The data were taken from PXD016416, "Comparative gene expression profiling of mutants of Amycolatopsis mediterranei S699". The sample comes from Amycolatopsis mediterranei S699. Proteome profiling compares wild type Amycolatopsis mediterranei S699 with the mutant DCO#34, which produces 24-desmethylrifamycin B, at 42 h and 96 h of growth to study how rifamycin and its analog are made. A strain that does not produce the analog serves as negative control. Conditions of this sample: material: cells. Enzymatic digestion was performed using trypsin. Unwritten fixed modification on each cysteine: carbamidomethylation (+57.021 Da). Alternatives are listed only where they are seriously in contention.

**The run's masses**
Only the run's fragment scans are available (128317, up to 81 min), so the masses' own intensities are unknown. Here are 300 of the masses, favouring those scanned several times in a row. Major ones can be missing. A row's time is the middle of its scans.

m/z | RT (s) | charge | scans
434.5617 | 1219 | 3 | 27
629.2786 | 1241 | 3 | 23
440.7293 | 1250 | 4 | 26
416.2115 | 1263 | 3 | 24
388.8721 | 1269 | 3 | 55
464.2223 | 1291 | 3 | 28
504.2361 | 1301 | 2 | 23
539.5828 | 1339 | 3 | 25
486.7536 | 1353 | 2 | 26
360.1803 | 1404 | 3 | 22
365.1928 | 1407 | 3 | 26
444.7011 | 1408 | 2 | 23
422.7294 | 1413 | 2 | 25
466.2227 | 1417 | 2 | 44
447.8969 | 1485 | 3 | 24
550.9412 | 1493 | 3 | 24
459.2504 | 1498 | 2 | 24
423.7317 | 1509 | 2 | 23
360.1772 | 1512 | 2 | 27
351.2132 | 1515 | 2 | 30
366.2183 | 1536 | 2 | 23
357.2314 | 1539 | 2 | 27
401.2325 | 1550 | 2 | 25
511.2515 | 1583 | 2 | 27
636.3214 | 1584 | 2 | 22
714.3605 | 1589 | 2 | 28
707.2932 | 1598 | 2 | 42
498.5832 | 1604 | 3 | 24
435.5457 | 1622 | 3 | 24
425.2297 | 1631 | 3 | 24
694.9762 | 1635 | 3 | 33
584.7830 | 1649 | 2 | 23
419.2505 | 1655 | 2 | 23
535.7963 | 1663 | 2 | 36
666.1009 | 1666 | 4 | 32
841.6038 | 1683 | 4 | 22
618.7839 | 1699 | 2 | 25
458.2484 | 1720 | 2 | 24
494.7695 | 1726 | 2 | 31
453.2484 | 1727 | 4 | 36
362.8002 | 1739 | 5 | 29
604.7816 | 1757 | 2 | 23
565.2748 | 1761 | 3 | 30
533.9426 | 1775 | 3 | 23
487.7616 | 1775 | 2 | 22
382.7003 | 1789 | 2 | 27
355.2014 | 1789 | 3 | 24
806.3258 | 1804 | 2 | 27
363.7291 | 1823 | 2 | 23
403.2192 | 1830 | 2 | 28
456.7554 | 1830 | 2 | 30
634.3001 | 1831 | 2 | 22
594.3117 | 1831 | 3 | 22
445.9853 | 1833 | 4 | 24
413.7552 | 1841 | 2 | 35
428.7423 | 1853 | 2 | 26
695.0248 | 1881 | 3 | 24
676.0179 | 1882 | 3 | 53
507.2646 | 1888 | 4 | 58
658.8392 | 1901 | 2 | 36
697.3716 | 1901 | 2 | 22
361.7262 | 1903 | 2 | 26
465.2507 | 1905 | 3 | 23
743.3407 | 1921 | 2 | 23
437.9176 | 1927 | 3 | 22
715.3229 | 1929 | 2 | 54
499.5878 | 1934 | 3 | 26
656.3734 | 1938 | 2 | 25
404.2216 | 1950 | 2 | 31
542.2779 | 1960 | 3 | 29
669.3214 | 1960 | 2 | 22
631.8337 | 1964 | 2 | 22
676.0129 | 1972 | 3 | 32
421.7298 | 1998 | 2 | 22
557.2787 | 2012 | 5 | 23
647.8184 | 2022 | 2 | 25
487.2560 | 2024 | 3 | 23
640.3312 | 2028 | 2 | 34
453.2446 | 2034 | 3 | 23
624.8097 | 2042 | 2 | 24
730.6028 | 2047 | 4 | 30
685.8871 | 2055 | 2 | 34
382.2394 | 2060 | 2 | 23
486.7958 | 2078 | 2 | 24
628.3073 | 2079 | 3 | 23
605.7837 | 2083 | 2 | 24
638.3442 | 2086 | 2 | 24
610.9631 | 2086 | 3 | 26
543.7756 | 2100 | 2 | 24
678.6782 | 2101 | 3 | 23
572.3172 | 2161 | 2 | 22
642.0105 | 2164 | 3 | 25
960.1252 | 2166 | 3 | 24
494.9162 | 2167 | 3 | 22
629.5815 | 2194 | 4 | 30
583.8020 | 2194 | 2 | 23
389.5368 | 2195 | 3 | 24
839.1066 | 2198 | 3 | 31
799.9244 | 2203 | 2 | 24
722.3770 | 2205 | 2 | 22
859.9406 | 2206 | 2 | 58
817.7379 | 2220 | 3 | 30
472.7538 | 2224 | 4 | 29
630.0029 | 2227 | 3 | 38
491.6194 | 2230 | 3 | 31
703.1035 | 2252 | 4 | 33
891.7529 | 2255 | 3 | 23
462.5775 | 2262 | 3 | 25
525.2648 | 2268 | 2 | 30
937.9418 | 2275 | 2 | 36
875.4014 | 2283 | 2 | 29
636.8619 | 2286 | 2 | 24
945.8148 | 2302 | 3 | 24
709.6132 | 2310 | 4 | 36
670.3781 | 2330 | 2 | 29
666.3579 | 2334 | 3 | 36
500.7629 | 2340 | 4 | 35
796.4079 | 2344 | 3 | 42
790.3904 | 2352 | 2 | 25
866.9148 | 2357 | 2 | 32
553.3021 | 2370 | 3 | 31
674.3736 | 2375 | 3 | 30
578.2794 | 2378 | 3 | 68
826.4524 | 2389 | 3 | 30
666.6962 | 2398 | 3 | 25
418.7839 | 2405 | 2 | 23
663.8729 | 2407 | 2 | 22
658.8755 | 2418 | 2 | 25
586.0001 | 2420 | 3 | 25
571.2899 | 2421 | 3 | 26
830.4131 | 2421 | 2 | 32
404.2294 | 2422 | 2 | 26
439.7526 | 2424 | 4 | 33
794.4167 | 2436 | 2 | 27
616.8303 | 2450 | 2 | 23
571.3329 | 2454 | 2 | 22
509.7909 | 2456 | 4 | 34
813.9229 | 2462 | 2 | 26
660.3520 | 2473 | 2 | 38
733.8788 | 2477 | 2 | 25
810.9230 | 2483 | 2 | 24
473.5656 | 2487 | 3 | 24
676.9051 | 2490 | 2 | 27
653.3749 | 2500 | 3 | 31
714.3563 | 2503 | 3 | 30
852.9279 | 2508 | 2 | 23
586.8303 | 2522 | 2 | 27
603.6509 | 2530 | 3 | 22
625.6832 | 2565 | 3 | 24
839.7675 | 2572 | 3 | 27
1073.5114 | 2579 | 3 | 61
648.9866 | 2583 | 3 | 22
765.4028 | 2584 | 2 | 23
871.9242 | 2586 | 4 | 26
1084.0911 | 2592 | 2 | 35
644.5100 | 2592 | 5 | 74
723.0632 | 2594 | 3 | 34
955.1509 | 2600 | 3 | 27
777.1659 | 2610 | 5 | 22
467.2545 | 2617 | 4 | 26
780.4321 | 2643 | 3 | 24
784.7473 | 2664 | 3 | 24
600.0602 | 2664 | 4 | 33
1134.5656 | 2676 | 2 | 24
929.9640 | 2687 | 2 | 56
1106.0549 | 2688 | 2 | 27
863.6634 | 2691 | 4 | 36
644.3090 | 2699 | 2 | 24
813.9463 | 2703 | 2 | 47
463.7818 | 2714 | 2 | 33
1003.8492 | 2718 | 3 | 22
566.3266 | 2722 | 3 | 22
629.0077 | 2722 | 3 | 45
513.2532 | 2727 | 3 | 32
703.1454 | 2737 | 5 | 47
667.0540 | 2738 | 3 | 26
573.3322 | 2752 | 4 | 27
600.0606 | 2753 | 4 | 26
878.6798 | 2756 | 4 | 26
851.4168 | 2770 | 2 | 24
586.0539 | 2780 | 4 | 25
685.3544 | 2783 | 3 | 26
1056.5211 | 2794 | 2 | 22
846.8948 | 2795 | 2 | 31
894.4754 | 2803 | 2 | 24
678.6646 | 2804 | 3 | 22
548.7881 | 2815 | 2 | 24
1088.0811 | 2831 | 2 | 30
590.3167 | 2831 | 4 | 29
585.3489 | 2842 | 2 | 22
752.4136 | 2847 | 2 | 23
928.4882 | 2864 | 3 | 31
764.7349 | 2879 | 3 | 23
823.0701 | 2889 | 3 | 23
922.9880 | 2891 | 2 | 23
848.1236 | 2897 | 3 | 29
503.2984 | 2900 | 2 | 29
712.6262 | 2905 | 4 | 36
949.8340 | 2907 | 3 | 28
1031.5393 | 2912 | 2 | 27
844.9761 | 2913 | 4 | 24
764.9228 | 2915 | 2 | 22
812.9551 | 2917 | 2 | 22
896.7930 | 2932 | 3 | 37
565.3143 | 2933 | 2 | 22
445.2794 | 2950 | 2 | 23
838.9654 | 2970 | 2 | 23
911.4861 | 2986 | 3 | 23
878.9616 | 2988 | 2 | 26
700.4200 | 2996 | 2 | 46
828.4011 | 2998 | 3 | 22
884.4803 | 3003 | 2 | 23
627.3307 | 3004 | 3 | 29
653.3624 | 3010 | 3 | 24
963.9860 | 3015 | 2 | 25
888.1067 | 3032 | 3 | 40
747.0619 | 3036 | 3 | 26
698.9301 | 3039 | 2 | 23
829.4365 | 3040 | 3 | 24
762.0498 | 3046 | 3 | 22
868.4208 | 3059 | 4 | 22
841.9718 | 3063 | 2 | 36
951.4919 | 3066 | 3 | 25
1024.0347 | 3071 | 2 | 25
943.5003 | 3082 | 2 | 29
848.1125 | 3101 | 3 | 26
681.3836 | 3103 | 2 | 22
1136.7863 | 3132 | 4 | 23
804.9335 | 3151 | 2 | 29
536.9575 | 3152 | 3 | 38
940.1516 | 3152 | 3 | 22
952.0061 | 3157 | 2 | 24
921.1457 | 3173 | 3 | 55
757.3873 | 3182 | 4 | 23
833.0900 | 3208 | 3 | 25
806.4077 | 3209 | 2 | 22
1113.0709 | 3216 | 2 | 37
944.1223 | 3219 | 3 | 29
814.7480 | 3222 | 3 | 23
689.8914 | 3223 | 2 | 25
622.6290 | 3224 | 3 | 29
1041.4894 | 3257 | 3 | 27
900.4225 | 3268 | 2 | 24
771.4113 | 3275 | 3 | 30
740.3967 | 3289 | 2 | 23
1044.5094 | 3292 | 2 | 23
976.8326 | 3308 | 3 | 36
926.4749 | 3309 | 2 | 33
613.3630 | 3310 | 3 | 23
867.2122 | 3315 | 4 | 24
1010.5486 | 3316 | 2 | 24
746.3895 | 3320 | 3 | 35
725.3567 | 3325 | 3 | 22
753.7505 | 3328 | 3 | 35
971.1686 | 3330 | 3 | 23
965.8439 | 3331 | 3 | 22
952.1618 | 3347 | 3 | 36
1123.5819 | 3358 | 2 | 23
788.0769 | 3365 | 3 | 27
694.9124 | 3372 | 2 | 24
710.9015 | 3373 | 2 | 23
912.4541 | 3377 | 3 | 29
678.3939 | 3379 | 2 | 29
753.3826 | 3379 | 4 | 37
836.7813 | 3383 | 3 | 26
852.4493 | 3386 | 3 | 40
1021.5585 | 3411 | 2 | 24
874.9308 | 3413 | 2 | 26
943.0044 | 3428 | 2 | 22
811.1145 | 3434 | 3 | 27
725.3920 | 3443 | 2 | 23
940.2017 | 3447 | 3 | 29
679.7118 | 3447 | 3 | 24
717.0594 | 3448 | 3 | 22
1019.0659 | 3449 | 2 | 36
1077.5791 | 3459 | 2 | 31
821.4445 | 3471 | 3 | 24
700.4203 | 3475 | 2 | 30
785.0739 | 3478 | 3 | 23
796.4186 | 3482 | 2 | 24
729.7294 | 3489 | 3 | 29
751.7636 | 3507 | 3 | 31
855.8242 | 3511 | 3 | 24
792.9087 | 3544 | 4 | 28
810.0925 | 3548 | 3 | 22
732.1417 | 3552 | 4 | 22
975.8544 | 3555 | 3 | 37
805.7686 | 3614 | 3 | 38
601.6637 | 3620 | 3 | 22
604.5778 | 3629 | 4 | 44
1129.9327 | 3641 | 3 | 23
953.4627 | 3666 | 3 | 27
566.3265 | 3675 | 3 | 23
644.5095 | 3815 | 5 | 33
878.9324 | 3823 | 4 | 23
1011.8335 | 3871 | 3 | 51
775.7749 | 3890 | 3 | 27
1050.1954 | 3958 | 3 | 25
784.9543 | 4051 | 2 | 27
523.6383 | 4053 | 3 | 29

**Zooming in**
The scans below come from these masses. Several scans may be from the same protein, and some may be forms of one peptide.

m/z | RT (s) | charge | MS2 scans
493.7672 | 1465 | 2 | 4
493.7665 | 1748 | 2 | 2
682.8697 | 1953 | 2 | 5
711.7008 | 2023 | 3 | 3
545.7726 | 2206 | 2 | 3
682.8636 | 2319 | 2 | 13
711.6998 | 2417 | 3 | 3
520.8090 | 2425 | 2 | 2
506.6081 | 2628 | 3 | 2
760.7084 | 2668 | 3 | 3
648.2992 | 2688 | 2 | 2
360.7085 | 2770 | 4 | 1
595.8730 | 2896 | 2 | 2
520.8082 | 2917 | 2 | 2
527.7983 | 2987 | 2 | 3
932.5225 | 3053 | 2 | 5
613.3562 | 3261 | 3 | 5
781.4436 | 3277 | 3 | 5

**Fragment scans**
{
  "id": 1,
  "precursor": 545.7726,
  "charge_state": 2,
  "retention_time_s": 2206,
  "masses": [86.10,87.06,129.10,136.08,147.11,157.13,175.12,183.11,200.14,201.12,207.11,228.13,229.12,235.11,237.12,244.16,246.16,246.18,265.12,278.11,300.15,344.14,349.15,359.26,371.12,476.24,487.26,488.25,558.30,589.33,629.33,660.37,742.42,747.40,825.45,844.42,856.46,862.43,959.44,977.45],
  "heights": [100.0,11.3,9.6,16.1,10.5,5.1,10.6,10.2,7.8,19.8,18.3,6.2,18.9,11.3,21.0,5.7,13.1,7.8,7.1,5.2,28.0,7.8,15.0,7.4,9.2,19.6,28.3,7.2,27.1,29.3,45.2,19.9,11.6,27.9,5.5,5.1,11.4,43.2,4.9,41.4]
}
Suggested sequence: IDDSALTEAR 0.99
Peak labels: immonium L/I 86.10, y1 175.12, a2 201.12, b2 229.12, y2 246.16, b3 344.14, y4 476.24, y5 589.33, y6 660.37, y7 747.40, y8-18 844.42, y8 862.43, y9-18 959.44, y9 977.45
Likely interfering peptide: AYNLAAPASGR, charge 2, m/z 545.79; its peaks: b2 235.11, b3 349.15, y5 487.26, y6 558.30, y7 629.33, y8 742.42, y9 856.46

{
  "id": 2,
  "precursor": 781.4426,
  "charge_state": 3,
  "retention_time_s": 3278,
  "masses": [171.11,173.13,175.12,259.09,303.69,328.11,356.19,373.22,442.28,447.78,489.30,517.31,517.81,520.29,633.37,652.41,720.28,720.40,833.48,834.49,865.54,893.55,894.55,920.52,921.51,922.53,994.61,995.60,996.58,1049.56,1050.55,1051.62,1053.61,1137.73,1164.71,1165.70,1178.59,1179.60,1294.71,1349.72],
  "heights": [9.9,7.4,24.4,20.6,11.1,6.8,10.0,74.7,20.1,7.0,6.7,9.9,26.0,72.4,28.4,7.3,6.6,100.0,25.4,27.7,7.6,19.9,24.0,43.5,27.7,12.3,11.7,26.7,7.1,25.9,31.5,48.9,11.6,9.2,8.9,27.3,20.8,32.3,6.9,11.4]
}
Suggested sequence: ATLRPIQLTGLEESLSLFPTR 0.99
Peak labels: GL internal 171.11, y1 175.12, EE internal 259.09, y3-17 356.19, y3 373.22, b4 442.28, b9-17^2 489.30, b10-18^2 517.31, b10-17^2 517.81, y4 520.29, y5 633.37, b6 652.41, y6 720.40, y7 833.48, b8 893.55, y8 920.52, b9 994.61, y9 1049.56, y9+i 1050.55, b10 1051.62, b11 1164.71, y10 1178.59

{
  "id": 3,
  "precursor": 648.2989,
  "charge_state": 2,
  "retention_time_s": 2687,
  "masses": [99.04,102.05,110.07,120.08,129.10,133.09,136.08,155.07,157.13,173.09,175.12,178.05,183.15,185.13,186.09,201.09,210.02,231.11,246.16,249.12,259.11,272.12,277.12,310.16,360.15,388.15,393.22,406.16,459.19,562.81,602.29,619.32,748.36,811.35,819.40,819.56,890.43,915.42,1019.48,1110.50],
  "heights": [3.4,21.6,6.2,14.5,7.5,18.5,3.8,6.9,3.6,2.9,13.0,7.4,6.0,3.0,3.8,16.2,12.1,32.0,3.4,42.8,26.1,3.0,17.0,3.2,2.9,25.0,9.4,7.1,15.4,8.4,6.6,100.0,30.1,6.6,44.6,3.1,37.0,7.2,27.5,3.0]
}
Suggested sequence: EFEAAEPEFAR 0.99
Peak labels: a1 102.05, immonium F 120.08, EA-28 internal 173.09, y1 175.12, EA internal 201.09, y2 246.16, a2 249.12, b2-18 259.11, EAA internal 272.12, b2 277.12, y5^2 310.16, b3-18 388.15, y3 393.22, b3 406.16, b4-18 459.19, y5-17 602.29, y5 619.32, y6 748.36, y7 819.40, y8 890.43, y9 1019.48

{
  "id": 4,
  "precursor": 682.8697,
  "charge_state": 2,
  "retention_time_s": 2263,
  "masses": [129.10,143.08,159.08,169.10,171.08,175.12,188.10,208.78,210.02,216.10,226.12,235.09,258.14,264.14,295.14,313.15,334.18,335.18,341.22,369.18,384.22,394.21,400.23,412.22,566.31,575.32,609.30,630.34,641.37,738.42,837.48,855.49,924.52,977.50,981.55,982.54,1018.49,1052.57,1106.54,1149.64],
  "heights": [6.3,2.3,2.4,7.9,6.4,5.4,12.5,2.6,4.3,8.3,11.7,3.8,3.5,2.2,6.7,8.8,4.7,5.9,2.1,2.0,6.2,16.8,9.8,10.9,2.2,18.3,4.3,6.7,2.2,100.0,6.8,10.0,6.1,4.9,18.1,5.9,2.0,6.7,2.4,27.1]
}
Suggested sequence: NTPAGSVPGALPQR 0.99
Peak labels: PA internal 169.10, y1 175.12, a2 188.10, b2 216.10, PQ internal 226.12, b3-18 295.14, b3 313.15, y3 400.23, PAGSV internal 412.22, y12-18^2 566.31, y12^2 575.32, b7-18 609.30, y6 641.37, y7 738.42, y8 837.48, y9 924.52, y10 981.55, y11 1052.57, y12 1149.64

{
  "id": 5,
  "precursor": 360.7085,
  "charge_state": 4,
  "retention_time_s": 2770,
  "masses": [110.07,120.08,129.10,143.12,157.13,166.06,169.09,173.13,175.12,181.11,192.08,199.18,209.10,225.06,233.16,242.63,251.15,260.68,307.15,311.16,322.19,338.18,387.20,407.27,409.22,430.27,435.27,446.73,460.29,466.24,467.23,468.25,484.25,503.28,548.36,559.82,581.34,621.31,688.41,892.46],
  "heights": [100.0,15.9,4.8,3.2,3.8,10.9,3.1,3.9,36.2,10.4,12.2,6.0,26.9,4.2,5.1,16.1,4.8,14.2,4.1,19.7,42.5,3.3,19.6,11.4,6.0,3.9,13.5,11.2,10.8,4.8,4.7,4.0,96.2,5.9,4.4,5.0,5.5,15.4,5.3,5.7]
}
Suggested sequence: LAHLIATVHPPDR 0.99
Peak labels: immonium H 110.07, a2 157.13, y1 175.12, AH-28 internal 181.11, AH internal 209.10, y4^2 242.63, HL internal 251.15, y5^2 311.16, b3 322.19, TVH internal 338.18, y3 387.20, a4 407.27, ATVH internal 409.22, b4 435.27, y8^2 446.73, y4-18 466.24, y4 484.25, y9^2 503.28, b5 548.36, y10^2 559.82, y5 621.31, y8 892.46

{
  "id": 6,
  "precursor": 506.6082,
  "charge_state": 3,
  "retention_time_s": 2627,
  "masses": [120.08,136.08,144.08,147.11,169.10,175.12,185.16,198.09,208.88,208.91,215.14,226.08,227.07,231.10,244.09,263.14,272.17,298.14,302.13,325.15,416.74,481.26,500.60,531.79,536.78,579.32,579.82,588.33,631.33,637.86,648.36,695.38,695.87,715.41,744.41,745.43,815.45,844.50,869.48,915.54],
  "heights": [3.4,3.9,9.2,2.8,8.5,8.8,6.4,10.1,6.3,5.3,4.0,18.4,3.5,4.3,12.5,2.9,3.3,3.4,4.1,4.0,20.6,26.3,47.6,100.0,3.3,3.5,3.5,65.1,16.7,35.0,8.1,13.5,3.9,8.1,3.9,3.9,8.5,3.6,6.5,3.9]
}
Suggested sequence: QDVLTEALGYRPR 0.99
Peak labels: immonium Y 136.08, y1 175.12, LT internal 215.14, b2-18 226.08, b2-17 227.07, TE internal 231.10, b2 244.09, y2 272.17, TEA internal 302.13, b3-18 325.15, y7^2 416.74, y8^2 481.26, p-18^3 500.60, y9^2 531.79, y10-18^2 579.32, y10-17^2 579.82, y10^2 588.33, y5-17 631.33, y11^2 637.86, y5 648.36, y12^2 695.38, y6-17 744.41, y7-17 815.45

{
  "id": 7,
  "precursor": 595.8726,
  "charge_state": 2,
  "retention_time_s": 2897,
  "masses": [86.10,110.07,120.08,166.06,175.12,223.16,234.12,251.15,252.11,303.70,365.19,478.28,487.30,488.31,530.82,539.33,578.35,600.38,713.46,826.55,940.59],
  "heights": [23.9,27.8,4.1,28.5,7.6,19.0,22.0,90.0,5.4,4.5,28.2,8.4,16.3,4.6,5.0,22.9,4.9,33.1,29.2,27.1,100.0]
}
Suggested sequence: LHNLLLALAGR 0.99
Peak labels: immonium L/I 86.10, immonium H 110.07, y1 175.12, a2 223.16, b2 251.15, HN internal 252.11, b3 365.19, b4 478.28, y5 487.30, y10-17^2 530.82, y10^2 539.33, y6 600.38, y7 713.46, y8 826.55, y9 940.59

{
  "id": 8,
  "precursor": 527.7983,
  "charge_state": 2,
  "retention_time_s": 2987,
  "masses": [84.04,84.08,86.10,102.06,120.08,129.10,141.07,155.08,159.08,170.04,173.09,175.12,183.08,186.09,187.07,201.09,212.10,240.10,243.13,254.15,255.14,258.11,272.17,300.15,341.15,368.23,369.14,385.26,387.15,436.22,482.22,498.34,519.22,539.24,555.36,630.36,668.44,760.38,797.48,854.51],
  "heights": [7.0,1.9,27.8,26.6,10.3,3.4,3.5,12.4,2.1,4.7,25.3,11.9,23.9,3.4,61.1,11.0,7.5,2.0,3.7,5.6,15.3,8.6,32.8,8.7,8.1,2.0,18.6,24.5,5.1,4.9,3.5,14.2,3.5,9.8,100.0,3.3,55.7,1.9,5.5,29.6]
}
Suggested sequence: EAGELGLLPR 0.99
Peak labels: immonium E-18 84.04, immonium L/I 86.10, a1 102.06, GE-28 internal 159.08, a2 173.09, y1 175.12, b2-18 183.08, GE internal 187.07, b2 201.09, b3-18 240.10, EL internal 243.13, y2-17 255.14, b3 258.11, y2 272.17, GEL internal 300.15, y3-17 368.23, b4-18 369.14, y3 385.26, b4 387.15, b5-18 482.22, y4 498.34, b6-18 539.24, y5 555.36, y6 668.44, y8 854.51

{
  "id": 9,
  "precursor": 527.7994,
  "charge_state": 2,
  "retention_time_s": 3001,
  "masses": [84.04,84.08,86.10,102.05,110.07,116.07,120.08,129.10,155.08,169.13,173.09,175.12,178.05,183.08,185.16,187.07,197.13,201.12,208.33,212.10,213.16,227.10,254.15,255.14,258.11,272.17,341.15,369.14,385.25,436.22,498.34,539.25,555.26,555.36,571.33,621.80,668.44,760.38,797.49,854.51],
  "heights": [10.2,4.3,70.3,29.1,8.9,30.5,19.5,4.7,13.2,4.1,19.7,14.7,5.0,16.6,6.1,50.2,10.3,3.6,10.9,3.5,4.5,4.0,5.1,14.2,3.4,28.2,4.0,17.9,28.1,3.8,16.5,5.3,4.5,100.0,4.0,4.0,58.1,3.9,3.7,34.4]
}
The same precursor as scan 8 and at about the same time. Recurring here: that scan's b3, y1, y2, y3, y4, y5, y6 and y8.
Suggested sequence: EAGELGLLPR 0.99
Peak labels: immonium E-18 84.04, immonium L/I 86.10, a1 102.05, a2 173.09, y1 175.12, b2-18 183.08, GE internal 187.07, y2-17 255.14, b3 258.11, y2 272.17, b4-18 369.14, y3 385.25, y4 498.34, b6-18 539.25, y5 555.36, y6 668.44, y7 797.49, y8 854.51

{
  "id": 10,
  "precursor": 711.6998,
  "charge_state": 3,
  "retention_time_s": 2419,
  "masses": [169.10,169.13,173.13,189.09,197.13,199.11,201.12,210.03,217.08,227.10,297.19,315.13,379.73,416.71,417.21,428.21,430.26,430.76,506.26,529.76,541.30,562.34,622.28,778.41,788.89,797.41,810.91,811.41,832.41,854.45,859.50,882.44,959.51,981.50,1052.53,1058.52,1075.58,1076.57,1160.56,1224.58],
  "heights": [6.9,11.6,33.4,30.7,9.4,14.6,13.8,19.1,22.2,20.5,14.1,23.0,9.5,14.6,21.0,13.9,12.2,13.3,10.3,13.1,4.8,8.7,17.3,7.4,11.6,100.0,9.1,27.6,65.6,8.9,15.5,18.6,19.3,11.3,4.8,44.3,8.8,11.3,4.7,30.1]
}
Suggested sequence: SEPAKPPAPVTPEPLSESGSR 0.90
Peak labels: a2 189.09, b2 217.08, PAK internal 297.19, y8^2 416.71, y10^2 529.76, PAKPPA internal 562.34, y6 622.28, b8 778.41, y16^2 810.91, y8 832.41, y10 1058.52, b11 1075.58, b11+i 1076.57

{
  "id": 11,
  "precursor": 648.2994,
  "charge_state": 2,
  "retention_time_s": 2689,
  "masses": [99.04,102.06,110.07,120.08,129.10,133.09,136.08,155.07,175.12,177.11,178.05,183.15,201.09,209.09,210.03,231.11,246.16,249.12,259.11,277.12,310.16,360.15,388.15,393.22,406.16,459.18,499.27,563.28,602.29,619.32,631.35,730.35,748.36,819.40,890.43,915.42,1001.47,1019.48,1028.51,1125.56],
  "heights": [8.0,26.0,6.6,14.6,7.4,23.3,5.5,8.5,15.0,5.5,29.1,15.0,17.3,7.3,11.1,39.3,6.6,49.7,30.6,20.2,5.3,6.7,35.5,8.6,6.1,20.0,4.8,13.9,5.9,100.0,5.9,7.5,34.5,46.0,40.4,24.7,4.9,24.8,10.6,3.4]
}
Same precursor as scan 3 and at about the same time. Recurring here: that scan's y2, y3, y5, y5^2, y6, y7, y8 and y9.
Suggested sequence: EFEAAEPEFAR 0.99
Peak labels: a1 102.06, immonium F 120.08, y1 175.12, EA internal 201.09, y2 246.16, a2 249.12, b2-18 259.11, b2 277.12, y5^2 310.16, b3-18 388.15, y3 393.22, b3 406.16, b4-18 459.18, y5-17 602.29, y5 619.32, y6-18 730.35, y6 748.36, y7 819.40, y8 890.43, y9-18 1001.47, y9 1019.48

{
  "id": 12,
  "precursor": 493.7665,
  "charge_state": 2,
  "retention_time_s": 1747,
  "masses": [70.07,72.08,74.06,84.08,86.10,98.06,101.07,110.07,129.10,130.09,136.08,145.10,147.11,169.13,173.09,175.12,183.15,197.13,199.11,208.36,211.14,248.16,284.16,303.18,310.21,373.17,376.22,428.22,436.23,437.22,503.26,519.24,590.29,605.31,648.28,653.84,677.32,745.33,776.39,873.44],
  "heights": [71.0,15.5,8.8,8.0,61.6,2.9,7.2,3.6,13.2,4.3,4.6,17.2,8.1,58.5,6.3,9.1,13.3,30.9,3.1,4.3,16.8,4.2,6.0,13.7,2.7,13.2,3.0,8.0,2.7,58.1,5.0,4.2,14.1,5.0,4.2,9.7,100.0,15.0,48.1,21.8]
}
Suggested sequence: IPVSSAEQR 0.99
Peak labels: immonium P 70.07, immonium V 72.08, immonium L/I 86.10, immonium Q 101.07, PV-28 internal 169.13, y1 175.12, a2 183.15, PV internal 197.13, b2 211.14, PVS internal 284.16, y2 303.18, b3 310.21, y8-18^2 428.22, y8^2 437.22, y4 503.26, y5 590.29, y6 677.32, y7 776.39, y8 873.44

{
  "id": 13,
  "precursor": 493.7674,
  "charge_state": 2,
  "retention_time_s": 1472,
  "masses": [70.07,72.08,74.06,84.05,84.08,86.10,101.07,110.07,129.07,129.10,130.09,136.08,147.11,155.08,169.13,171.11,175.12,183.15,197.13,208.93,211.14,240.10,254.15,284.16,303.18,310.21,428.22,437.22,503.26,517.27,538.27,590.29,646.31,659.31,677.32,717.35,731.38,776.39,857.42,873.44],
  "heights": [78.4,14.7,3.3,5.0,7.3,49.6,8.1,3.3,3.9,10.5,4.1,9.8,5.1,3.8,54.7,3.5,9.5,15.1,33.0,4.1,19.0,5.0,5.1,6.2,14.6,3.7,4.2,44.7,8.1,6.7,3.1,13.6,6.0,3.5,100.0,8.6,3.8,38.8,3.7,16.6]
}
The same precursor as scan 12, but 5 min earlier. The peaks in common include scan 12's y1, y2, y4, y5, y6, y7, y8 and y8^2.
Suggested sequence: IPVSSAEQR 0.99
Peak labels: immonium P 70.07, immonium V 72.08, immonium E-18 84.05, immonium L/I 86.10, immonium Q 101.07, PV-28 internal 169.13, y1 175.12, a2 183.15, PV internal 197.13, b2 211.14, PVS internal 284.16, y2 303.18, b3 310.21, y8-18^2 428.22, y8^2 437.22, y4 503.26, y5 590.29, y6-18 659.31, y6 677.32, y7 776.39, y8 873.44

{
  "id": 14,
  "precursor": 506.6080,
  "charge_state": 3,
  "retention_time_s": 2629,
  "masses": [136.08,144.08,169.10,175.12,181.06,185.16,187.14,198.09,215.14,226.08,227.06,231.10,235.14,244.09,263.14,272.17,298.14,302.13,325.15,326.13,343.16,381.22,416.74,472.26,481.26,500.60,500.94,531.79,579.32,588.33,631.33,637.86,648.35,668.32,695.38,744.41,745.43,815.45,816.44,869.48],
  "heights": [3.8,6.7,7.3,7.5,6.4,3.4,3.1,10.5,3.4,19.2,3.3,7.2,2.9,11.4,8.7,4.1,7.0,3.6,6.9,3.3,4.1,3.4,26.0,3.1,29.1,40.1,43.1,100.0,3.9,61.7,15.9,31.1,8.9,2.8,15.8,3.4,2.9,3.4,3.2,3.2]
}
Same precursor as scan 6 and at about the same time. Recurring here: scan 6's y2, y5, y7^2, y8^2, y9^2, y10^2, y11^2 and y12^2.
Suggested sequence: QDVLTEALGYRPR 0.99
Peak labels: immonium Y 136.08, y1 175.12, LT-28 internal 187.14, LT internal 215.14, b2-18 226.08, b2-17 227.06, TE internal 231.10, b2 244.09, y2 272.17, TEA internal 302.13, b3-18 325.15, b3-17 326.13, b3 343.16, y6^2 381.22, y7^2 416.74, y8-18^2 472.26, y8^2 481.26, p-18^3 500.60, p-17^3 500.94, y9^2 531.79, y10-18^2 579.32, y10^2 588.33, y5-17 631.33, y11^2 637.86, y5 648.35, b6-18 668.32, y12^2 695.38, y6-17 744.41, y7-17 815.45

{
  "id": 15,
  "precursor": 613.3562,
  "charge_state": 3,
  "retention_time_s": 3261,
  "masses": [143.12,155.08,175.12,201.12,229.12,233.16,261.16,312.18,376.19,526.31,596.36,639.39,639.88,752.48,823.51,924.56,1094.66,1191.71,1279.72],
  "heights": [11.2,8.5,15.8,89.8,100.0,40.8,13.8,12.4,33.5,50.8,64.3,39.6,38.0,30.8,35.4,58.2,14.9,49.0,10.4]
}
Suggested sequence: VEFLASPGLTALLTIHR 0.99
Peak labels: PG internal 155.08, y1 175.12, a2 201.12, b2 229.12, FL-28 internal 233.16, FL internal 261.16, y2 312.18, b3 376.19, y4 526.31, y11^2 596.36, y5 639.39, y12^2 639.88, y6 752.48, y7 823.51, y8 924.56, y10 1094.66, y11 1191.71

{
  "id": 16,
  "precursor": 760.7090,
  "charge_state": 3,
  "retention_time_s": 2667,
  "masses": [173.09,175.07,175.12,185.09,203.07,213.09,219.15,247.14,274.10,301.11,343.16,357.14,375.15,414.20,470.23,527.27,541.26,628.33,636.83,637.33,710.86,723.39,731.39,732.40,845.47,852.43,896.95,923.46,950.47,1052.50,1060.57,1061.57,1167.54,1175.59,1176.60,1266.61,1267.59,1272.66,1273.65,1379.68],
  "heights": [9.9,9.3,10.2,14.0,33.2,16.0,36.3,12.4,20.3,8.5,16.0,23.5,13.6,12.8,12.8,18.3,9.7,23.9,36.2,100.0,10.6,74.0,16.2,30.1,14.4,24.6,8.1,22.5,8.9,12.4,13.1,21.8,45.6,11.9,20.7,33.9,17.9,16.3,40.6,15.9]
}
Suggested sequence: SDATLANDLLVDEAEPVNTHR 0.99
Peak labels: AT internal 173.09, a2 175.07, y1 175.12, b2 203.07, b3 274.10, AND internal 301.11, NDL internal 343.16, b4-18 357.14, b4 375.15, LAND internal 414.20, b5-18 470.23, y4 527.27, b6-18 541.26, y6 723.39, y7 852.43, y16^2 896.95, y8 923.46, y9 1052.50, y10 1167.54, y11 1266.61, y12 1379.68

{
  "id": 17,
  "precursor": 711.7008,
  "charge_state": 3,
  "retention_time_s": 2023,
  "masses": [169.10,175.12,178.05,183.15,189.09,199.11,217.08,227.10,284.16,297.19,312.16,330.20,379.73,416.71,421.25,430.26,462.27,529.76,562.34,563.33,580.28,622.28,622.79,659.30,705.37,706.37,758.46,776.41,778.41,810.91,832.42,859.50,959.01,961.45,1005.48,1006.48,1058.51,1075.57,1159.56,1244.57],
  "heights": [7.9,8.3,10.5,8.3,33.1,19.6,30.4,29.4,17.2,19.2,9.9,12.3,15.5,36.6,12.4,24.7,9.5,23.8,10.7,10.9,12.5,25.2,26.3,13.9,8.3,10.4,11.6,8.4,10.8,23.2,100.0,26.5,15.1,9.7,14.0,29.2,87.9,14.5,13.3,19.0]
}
Same precursor as scan 10, but 7 min earlier. The peaks in common include that scan's b8, b11, y6, y8, y8^2, y10, y10^2 and y16^2.
Suggested sequence: SEPAKPPAPVTPEPLSESGSR 0.90
Peak labels: PA internal 169.10, y1 175.12, a2 189.09, TP internal 199.11, b2 217.08, EP internal 227.10, PAK internal 297.19, y8^2 416.71, PPAPV internal 462.27, y10^2 529.76, PAKPPA internal 562.34, y11^2 580.28, y6 622.28, b8 778.41, y16^2 810.91, y8 832.42, y19^2 959.01, y9 961.45, y10 1058.51, b11 1075.57, y11 1159.56

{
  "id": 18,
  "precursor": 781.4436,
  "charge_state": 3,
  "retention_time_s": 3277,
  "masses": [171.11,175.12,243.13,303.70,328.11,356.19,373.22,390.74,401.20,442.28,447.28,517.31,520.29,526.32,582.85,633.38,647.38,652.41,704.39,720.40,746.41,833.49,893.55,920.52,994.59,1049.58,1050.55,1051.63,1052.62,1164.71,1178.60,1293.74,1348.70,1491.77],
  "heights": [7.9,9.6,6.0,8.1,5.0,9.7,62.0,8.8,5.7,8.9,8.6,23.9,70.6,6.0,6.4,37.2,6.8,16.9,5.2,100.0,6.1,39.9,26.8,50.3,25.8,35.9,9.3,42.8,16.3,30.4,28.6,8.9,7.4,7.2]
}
Same precursor as scan 2 and at about the same time. The peaks in common include scan 2's y3, y4, y5, y6, y7, y8, y9 and y10.
Suggested sequence: ATLRPIQLTGLEESLSLFPTR 0.99
Peak labels: GL internal 171.11, y1 175.12, LE internal 243.13, y3-17 356.19, y3 373.22, b7^2 390.74, TGLE internal 401.20, b4 442.28, b8^2 447.28, b10-18^2 517.31, y4 520.29, b10^2 526.32, b11^2 582.85, y5 633.38, b12^2 647.38, b6 652.41, y6 720.40, b14-18^2 746.41, y7 833.49, b8 893.55, y8 920.52, b9 994.59, y9 1049.58, b10 1051.63, b11 1164.71, y10 1178.60, b12 1293.74, y12 1348.70

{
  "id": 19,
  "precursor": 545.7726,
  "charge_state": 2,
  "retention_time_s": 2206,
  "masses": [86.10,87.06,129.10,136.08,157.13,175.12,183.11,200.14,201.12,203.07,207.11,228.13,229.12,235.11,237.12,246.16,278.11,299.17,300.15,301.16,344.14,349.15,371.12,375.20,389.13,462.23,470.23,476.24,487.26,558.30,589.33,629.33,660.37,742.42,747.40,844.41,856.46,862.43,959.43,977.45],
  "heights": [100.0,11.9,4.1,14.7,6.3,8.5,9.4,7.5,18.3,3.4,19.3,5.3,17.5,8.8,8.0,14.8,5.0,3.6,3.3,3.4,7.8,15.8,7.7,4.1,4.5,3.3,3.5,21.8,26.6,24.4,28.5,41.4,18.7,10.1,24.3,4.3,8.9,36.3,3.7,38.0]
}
The same precursor as scan 1 and at about the same time. The peaks in common include that scan's y1, y2, y4, y5, y6, y7, y8 and y9.
Suggested sequence: IDDSALTEAR 0.99
Peak labels: immonium L/I 86.10, y1 175.12, a2 201.12, DS internal 203.07, b2 229.12, y2 246.16, b3 344.14, y3 375.20, DDSA internal 389.13, y4 476.24, y5 589.33, y6 660.37, y7 747.40, y8-18 844.41, y8 862.43, y9-18 959.43, y9 977.45
Likely interfering peptide: AYNLAAPASGR, charge 2, m/z 545.79; its peaks: b2 235.11, b3 349.15, b4 462.23, y5 487.26, y6 558.30, y7 629.33, y8 742.42, y9 856.46

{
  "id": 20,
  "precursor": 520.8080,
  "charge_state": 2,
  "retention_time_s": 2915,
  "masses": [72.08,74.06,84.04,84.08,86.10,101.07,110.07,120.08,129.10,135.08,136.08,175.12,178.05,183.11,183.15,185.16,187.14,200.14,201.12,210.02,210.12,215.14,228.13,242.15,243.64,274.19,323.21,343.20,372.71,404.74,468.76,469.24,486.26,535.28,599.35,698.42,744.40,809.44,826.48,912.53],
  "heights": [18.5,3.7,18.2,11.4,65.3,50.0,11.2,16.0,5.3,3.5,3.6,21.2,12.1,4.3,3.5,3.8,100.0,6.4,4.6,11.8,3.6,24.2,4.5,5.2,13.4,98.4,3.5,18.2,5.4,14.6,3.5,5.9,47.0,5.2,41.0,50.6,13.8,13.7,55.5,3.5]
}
Suggested sequence: TLQVLPDVR 0.99
Peak labels: immonium V 72.08, a1 74.06, immonium Q-17 84.04, immonium L/I 86.10, immonium Q 101.07, y1 175.12, a2 187.14, QV-28 internal 200.14, b2 215.14, QV internal 228.13, LQ internal 242.15, y4^2 243.64, y2 274.19, b3 343.20, y7-18^2 404.74, y4-17 469.24, y4 486.26, y5 599.35, y6 698.42, y7 826.48

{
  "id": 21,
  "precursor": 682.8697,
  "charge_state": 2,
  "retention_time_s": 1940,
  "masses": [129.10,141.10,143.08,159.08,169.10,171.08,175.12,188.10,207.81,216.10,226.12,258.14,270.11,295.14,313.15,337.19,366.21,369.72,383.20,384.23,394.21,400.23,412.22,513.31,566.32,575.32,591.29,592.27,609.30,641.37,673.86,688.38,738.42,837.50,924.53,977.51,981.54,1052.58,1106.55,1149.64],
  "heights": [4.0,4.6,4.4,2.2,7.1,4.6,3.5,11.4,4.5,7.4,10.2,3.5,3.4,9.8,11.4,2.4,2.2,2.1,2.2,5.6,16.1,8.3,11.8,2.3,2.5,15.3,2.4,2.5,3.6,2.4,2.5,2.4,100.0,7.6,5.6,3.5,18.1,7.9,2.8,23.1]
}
The same precursor as scan 4, but 5 min earlier. Recurring here: that scan's y6, y7, y8, y9, y10, y11, y12 and y12^2.
Suggested sequence: NTPAGSVPGALPQR 0.99
Peak labels: PA-28 internal 141.10, PA internal 169.10, y1 175.12, a2 188.10, b2 216.10, PQ internal 226.12, b3-18 295.14, b3 313.15, y7^2 369.72, y3-17 383.20, y3 400.23, PAGSV internal 412.22, y4 513.31, y12-18^2 566.32, y12^2 575.32, b7-18 609.30, y6 641.37, p-18^2 673.86, y7 738.42, y8 837.50, y9 924.53, y10 981.54, y11 1052.58, y12 1149.64

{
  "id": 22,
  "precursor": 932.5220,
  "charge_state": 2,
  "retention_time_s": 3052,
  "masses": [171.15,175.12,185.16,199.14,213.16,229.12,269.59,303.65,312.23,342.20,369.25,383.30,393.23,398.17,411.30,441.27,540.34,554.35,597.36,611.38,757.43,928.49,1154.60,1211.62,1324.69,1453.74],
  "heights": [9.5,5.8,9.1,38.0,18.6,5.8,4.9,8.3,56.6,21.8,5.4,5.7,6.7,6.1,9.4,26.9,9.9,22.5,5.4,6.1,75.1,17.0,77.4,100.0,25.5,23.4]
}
Suggested sequence: VVLVELGPEGNPPAVAFR 0.99
Peak labels: a2 171.15, y1 175.12, VL-28 internal 185.16, b2 199.14, VL internal 213.16, VE internal 229.12, b3 312.23, LVE internal 342.20, a4 383.30, y3 393.23, PEGN internal 398.17, b4 411.30, VLVE internal 441.27, b5 540.34, y7 757.43, y9 928.49, y11 1154.60, y12 1211.62, y13 1324.69, y14 1453.74

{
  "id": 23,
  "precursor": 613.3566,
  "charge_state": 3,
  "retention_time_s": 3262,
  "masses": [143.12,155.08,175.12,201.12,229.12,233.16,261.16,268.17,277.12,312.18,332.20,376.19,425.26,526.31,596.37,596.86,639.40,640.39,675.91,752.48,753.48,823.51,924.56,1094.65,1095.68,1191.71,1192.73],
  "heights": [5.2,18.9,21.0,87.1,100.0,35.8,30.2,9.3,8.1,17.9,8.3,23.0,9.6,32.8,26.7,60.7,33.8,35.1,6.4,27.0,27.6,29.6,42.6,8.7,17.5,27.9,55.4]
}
The same precursor as scan 15 and at about the same time. The peaks in common include that scan's y4, y5, y6, y7, y8, y10, y11 and y11^2.
Suggested sequence: VEFLASPGLTALLTIHR 0.99
Peak labels: PG internal 155.08, y1 175.12, a2 201.12, b2 229.12, FL-28 internal 233.16, FL internal 261.16, PGL internal 268.17, EF internal 277.12, y2 312.18, FLA internal 332.20, b3 376.19, y3 425.26, y4 526.31, y11^2 596.37, y5 639.40, y6 752.48, y7 823.51, y8 924.56, y10 1094.65, y11 1191.71

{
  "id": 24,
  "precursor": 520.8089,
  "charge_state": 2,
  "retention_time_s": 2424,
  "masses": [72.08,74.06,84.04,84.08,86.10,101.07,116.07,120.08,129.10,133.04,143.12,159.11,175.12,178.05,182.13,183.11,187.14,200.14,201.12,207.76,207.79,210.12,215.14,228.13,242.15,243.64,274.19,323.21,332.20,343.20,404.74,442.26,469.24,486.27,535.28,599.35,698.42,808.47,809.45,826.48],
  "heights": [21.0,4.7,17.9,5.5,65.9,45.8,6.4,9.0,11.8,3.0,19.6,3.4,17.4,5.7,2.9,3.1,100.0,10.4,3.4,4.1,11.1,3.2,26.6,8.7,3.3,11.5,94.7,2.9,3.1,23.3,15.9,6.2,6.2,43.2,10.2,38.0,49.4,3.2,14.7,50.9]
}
The same precursor as scan 20, but 8 min earlier. The peaks in common include scan 20's b3, y1, y2, y4, y4^2, y5, y6 and y7.
Suggested sequence: TLQVLPDVR 0.99
Peak labels: immonium V 72.08, a1 74.06, immonium Q-17 84.04, immonium L/I 86.10, immonium Q 101.07, y1 175.12, a2 187.14, QV-28 internal 200.14, b2 215.14, QV internal 228.13, LQ internal 242.15, y4^2 243.64, y2 274.19, b3 343.20, y7-18^2 404.74, b4 442.26, y4-17 469.24, y4 486.27, y5 599.35, y6 698.42, y7-18 808.47, y7-17 809.45, y7 826.48

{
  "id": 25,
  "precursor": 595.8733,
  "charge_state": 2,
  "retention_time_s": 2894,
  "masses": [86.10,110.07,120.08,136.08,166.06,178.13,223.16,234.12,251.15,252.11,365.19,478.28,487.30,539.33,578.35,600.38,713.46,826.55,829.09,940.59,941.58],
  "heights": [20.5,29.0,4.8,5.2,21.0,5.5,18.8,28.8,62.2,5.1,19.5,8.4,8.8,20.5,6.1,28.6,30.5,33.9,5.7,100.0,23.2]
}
The same precursor as scan 7 and at about the same time. Shared peaks include scan 7's b3, b4, y5, y6, y7, y8, y9 and y10^2.
Suggested sequence: LHNLLLALAGR 0.99
Peak labels: immonium L/I 86.10, immonium H 110.07, a2 223.16, b2 251.15, HN internal 252.11, b3 365.19, b4 478.28, y5 487.30, y10^2 539.33, y6 600.38, y7 713.46, y8 826.55, y9 940.59

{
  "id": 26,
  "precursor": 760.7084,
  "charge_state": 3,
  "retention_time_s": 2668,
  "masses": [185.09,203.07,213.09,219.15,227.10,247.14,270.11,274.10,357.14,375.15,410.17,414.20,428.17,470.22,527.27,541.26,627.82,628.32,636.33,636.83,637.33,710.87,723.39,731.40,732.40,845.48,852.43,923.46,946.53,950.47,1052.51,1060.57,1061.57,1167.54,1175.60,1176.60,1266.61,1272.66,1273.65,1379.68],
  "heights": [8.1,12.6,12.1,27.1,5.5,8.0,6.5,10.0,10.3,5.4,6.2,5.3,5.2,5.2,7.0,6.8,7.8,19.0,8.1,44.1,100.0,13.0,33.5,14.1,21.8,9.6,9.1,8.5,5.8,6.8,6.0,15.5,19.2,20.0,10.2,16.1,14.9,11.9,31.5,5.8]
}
The same precursor as scan 16 and at about the same time. Recurring here: that scan's y4, y6, y7, y8, y9, y10, y11 and y12.
Suggested sequence: SDATLANDLLVDEAEPVNTHR 0.99
Peak labels: b2 203.07, b3 274.10, b4-18 357.14, b4 375.15, LAND internal 414.20, b5-18 470.22, y4 527.27, b6-18 541.26, y6 723.39, y7 852.43, y8 923.46, y9 1052.51, y10 1167.54, y11 1266.61, y12 1379.68

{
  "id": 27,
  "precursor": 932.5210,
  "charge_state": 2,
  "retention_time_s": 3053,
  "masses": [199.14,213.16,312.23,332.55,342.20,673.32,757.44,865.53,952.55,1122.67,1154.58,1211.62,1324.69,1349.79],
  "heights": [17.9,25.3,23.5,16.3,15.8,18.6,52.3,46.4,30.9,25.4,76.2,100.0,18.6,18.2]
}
Same precursor as scan 22 and at about the same time. Shared peaks include that scan's b2, b3, y7, y11, y12 and y13.
Suggested sequence: VVLVELGPEGNPPAVAFR 0.90
Peak labels: b2 199.14, VL internal 213.16, b3 312.23, LVE internal 342.20, y7 757.44, y11 1154.58, y12 1211.62, y13 1324.69

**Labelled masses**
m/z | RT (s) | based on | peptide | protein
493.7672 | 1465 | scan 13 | IPVSSAEQR | Uncharacterized protein (A0A9R0P7A3)
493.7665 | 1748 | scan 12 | IPVSSAEQR | Uncharacterized protein (A0A9R0P7A3)
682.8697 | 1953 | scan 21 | NTPAGSVPGALPQR | Uncharacterized protein (A0A9R0P7A3)
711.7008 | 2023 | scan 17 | SEPAKPPAPVTPEPLSESGSR | Uncharacterized protein (A0A9R0P7A3)
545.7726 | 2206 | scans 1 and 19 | IDDSALTEAR | Uncharacterized protein (A0A9R0P7A3)
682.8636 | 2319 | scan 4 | NTPAGSVPGALPQR | Uncharacterized protein (A0A9R0P7A3)
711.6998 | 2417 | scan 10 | SEPAKPPAPVTPEPLSESGSR | Uncharacterized protein (A0A9R0P7A3)
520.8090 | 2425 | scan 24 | TLQVLPDVR | Uncharacterized protein (A0A9R0P7A3)
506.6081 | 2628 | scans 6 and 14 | QDVLTEALGYRPR | dTDP-4-dehydrorhamnose 3,5-epimerase (A0A9R0U629)
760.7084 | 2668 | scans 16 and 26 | SDATLANDLLVDEAEPVNTHR | Uncharacterized protein (A0A9R0P7A3)
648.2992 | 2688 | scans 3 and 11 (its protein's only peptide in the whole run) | EFEAAEPEFAR | Pyridoxamine 5'-phosphate oxidase N-terminal domain-containing protein (A0A9R0P4M1) (rests on one peptide)
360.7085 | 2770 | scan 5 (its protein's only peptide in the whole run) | LAHLIATVHPPDR | XRE family transcriptional regulator (A0A9R0NYQ1) (rests on one peptide)
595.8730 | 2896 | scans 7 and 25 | LHNLLLALAGR | Uncharacterized protein (A0A9R0P7A3)
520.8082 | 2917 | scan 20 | TLQVLPDVR | Uncharacterized protein (A0A9R0P7A3)
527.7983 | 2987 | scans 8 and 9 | EAGELGLLPR | dTDP-4-dehydrorhamnose 3,5-epimerase (A0A9R0U629)
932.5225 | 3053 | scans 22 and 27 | VVLVELGPEGNPPAVAFR | Uncharacterized protein (A0A9R0P7A3)
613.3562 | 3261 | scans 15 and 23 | VEFLASPGLTALLTIHR | Anti-sigma factor antagonist (A0A9R0P1I3)
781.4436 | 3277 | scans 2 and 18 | ATLRPIQLTGLEESLSLFPTR | Anti-sigma factor antagonist (A0A9R0P1I3)

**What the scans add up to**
- Scans 1, 4, 7, 10, 12, 13, 16, 17, 19, 20, 21, 22, 24, 25, 26 and 27: 8 peptides of Uncharacterized protein (RAM_45385, A0A9R0P7A3). These scans cover residues 19-39, 63-71, 82-102, 120-128, 136-167 and 219-239 of its 374 residues.
- Scans 2, 15, 18 and 23: 2 peptides of Anti-sigma factor antagonist (RAM_30200, A0A9R0P1I3). These scans cover residues 68-84 and 100-120 of its 127 residues.
- Scans 6, 8, 9 and 14: 2 peptides of dTDP-4-dehydrorhamnose 3,5-epimerase (RAM_03270, A0A9R0U629). These scans cover residues 40-52 and 185-194 of its 214 residues.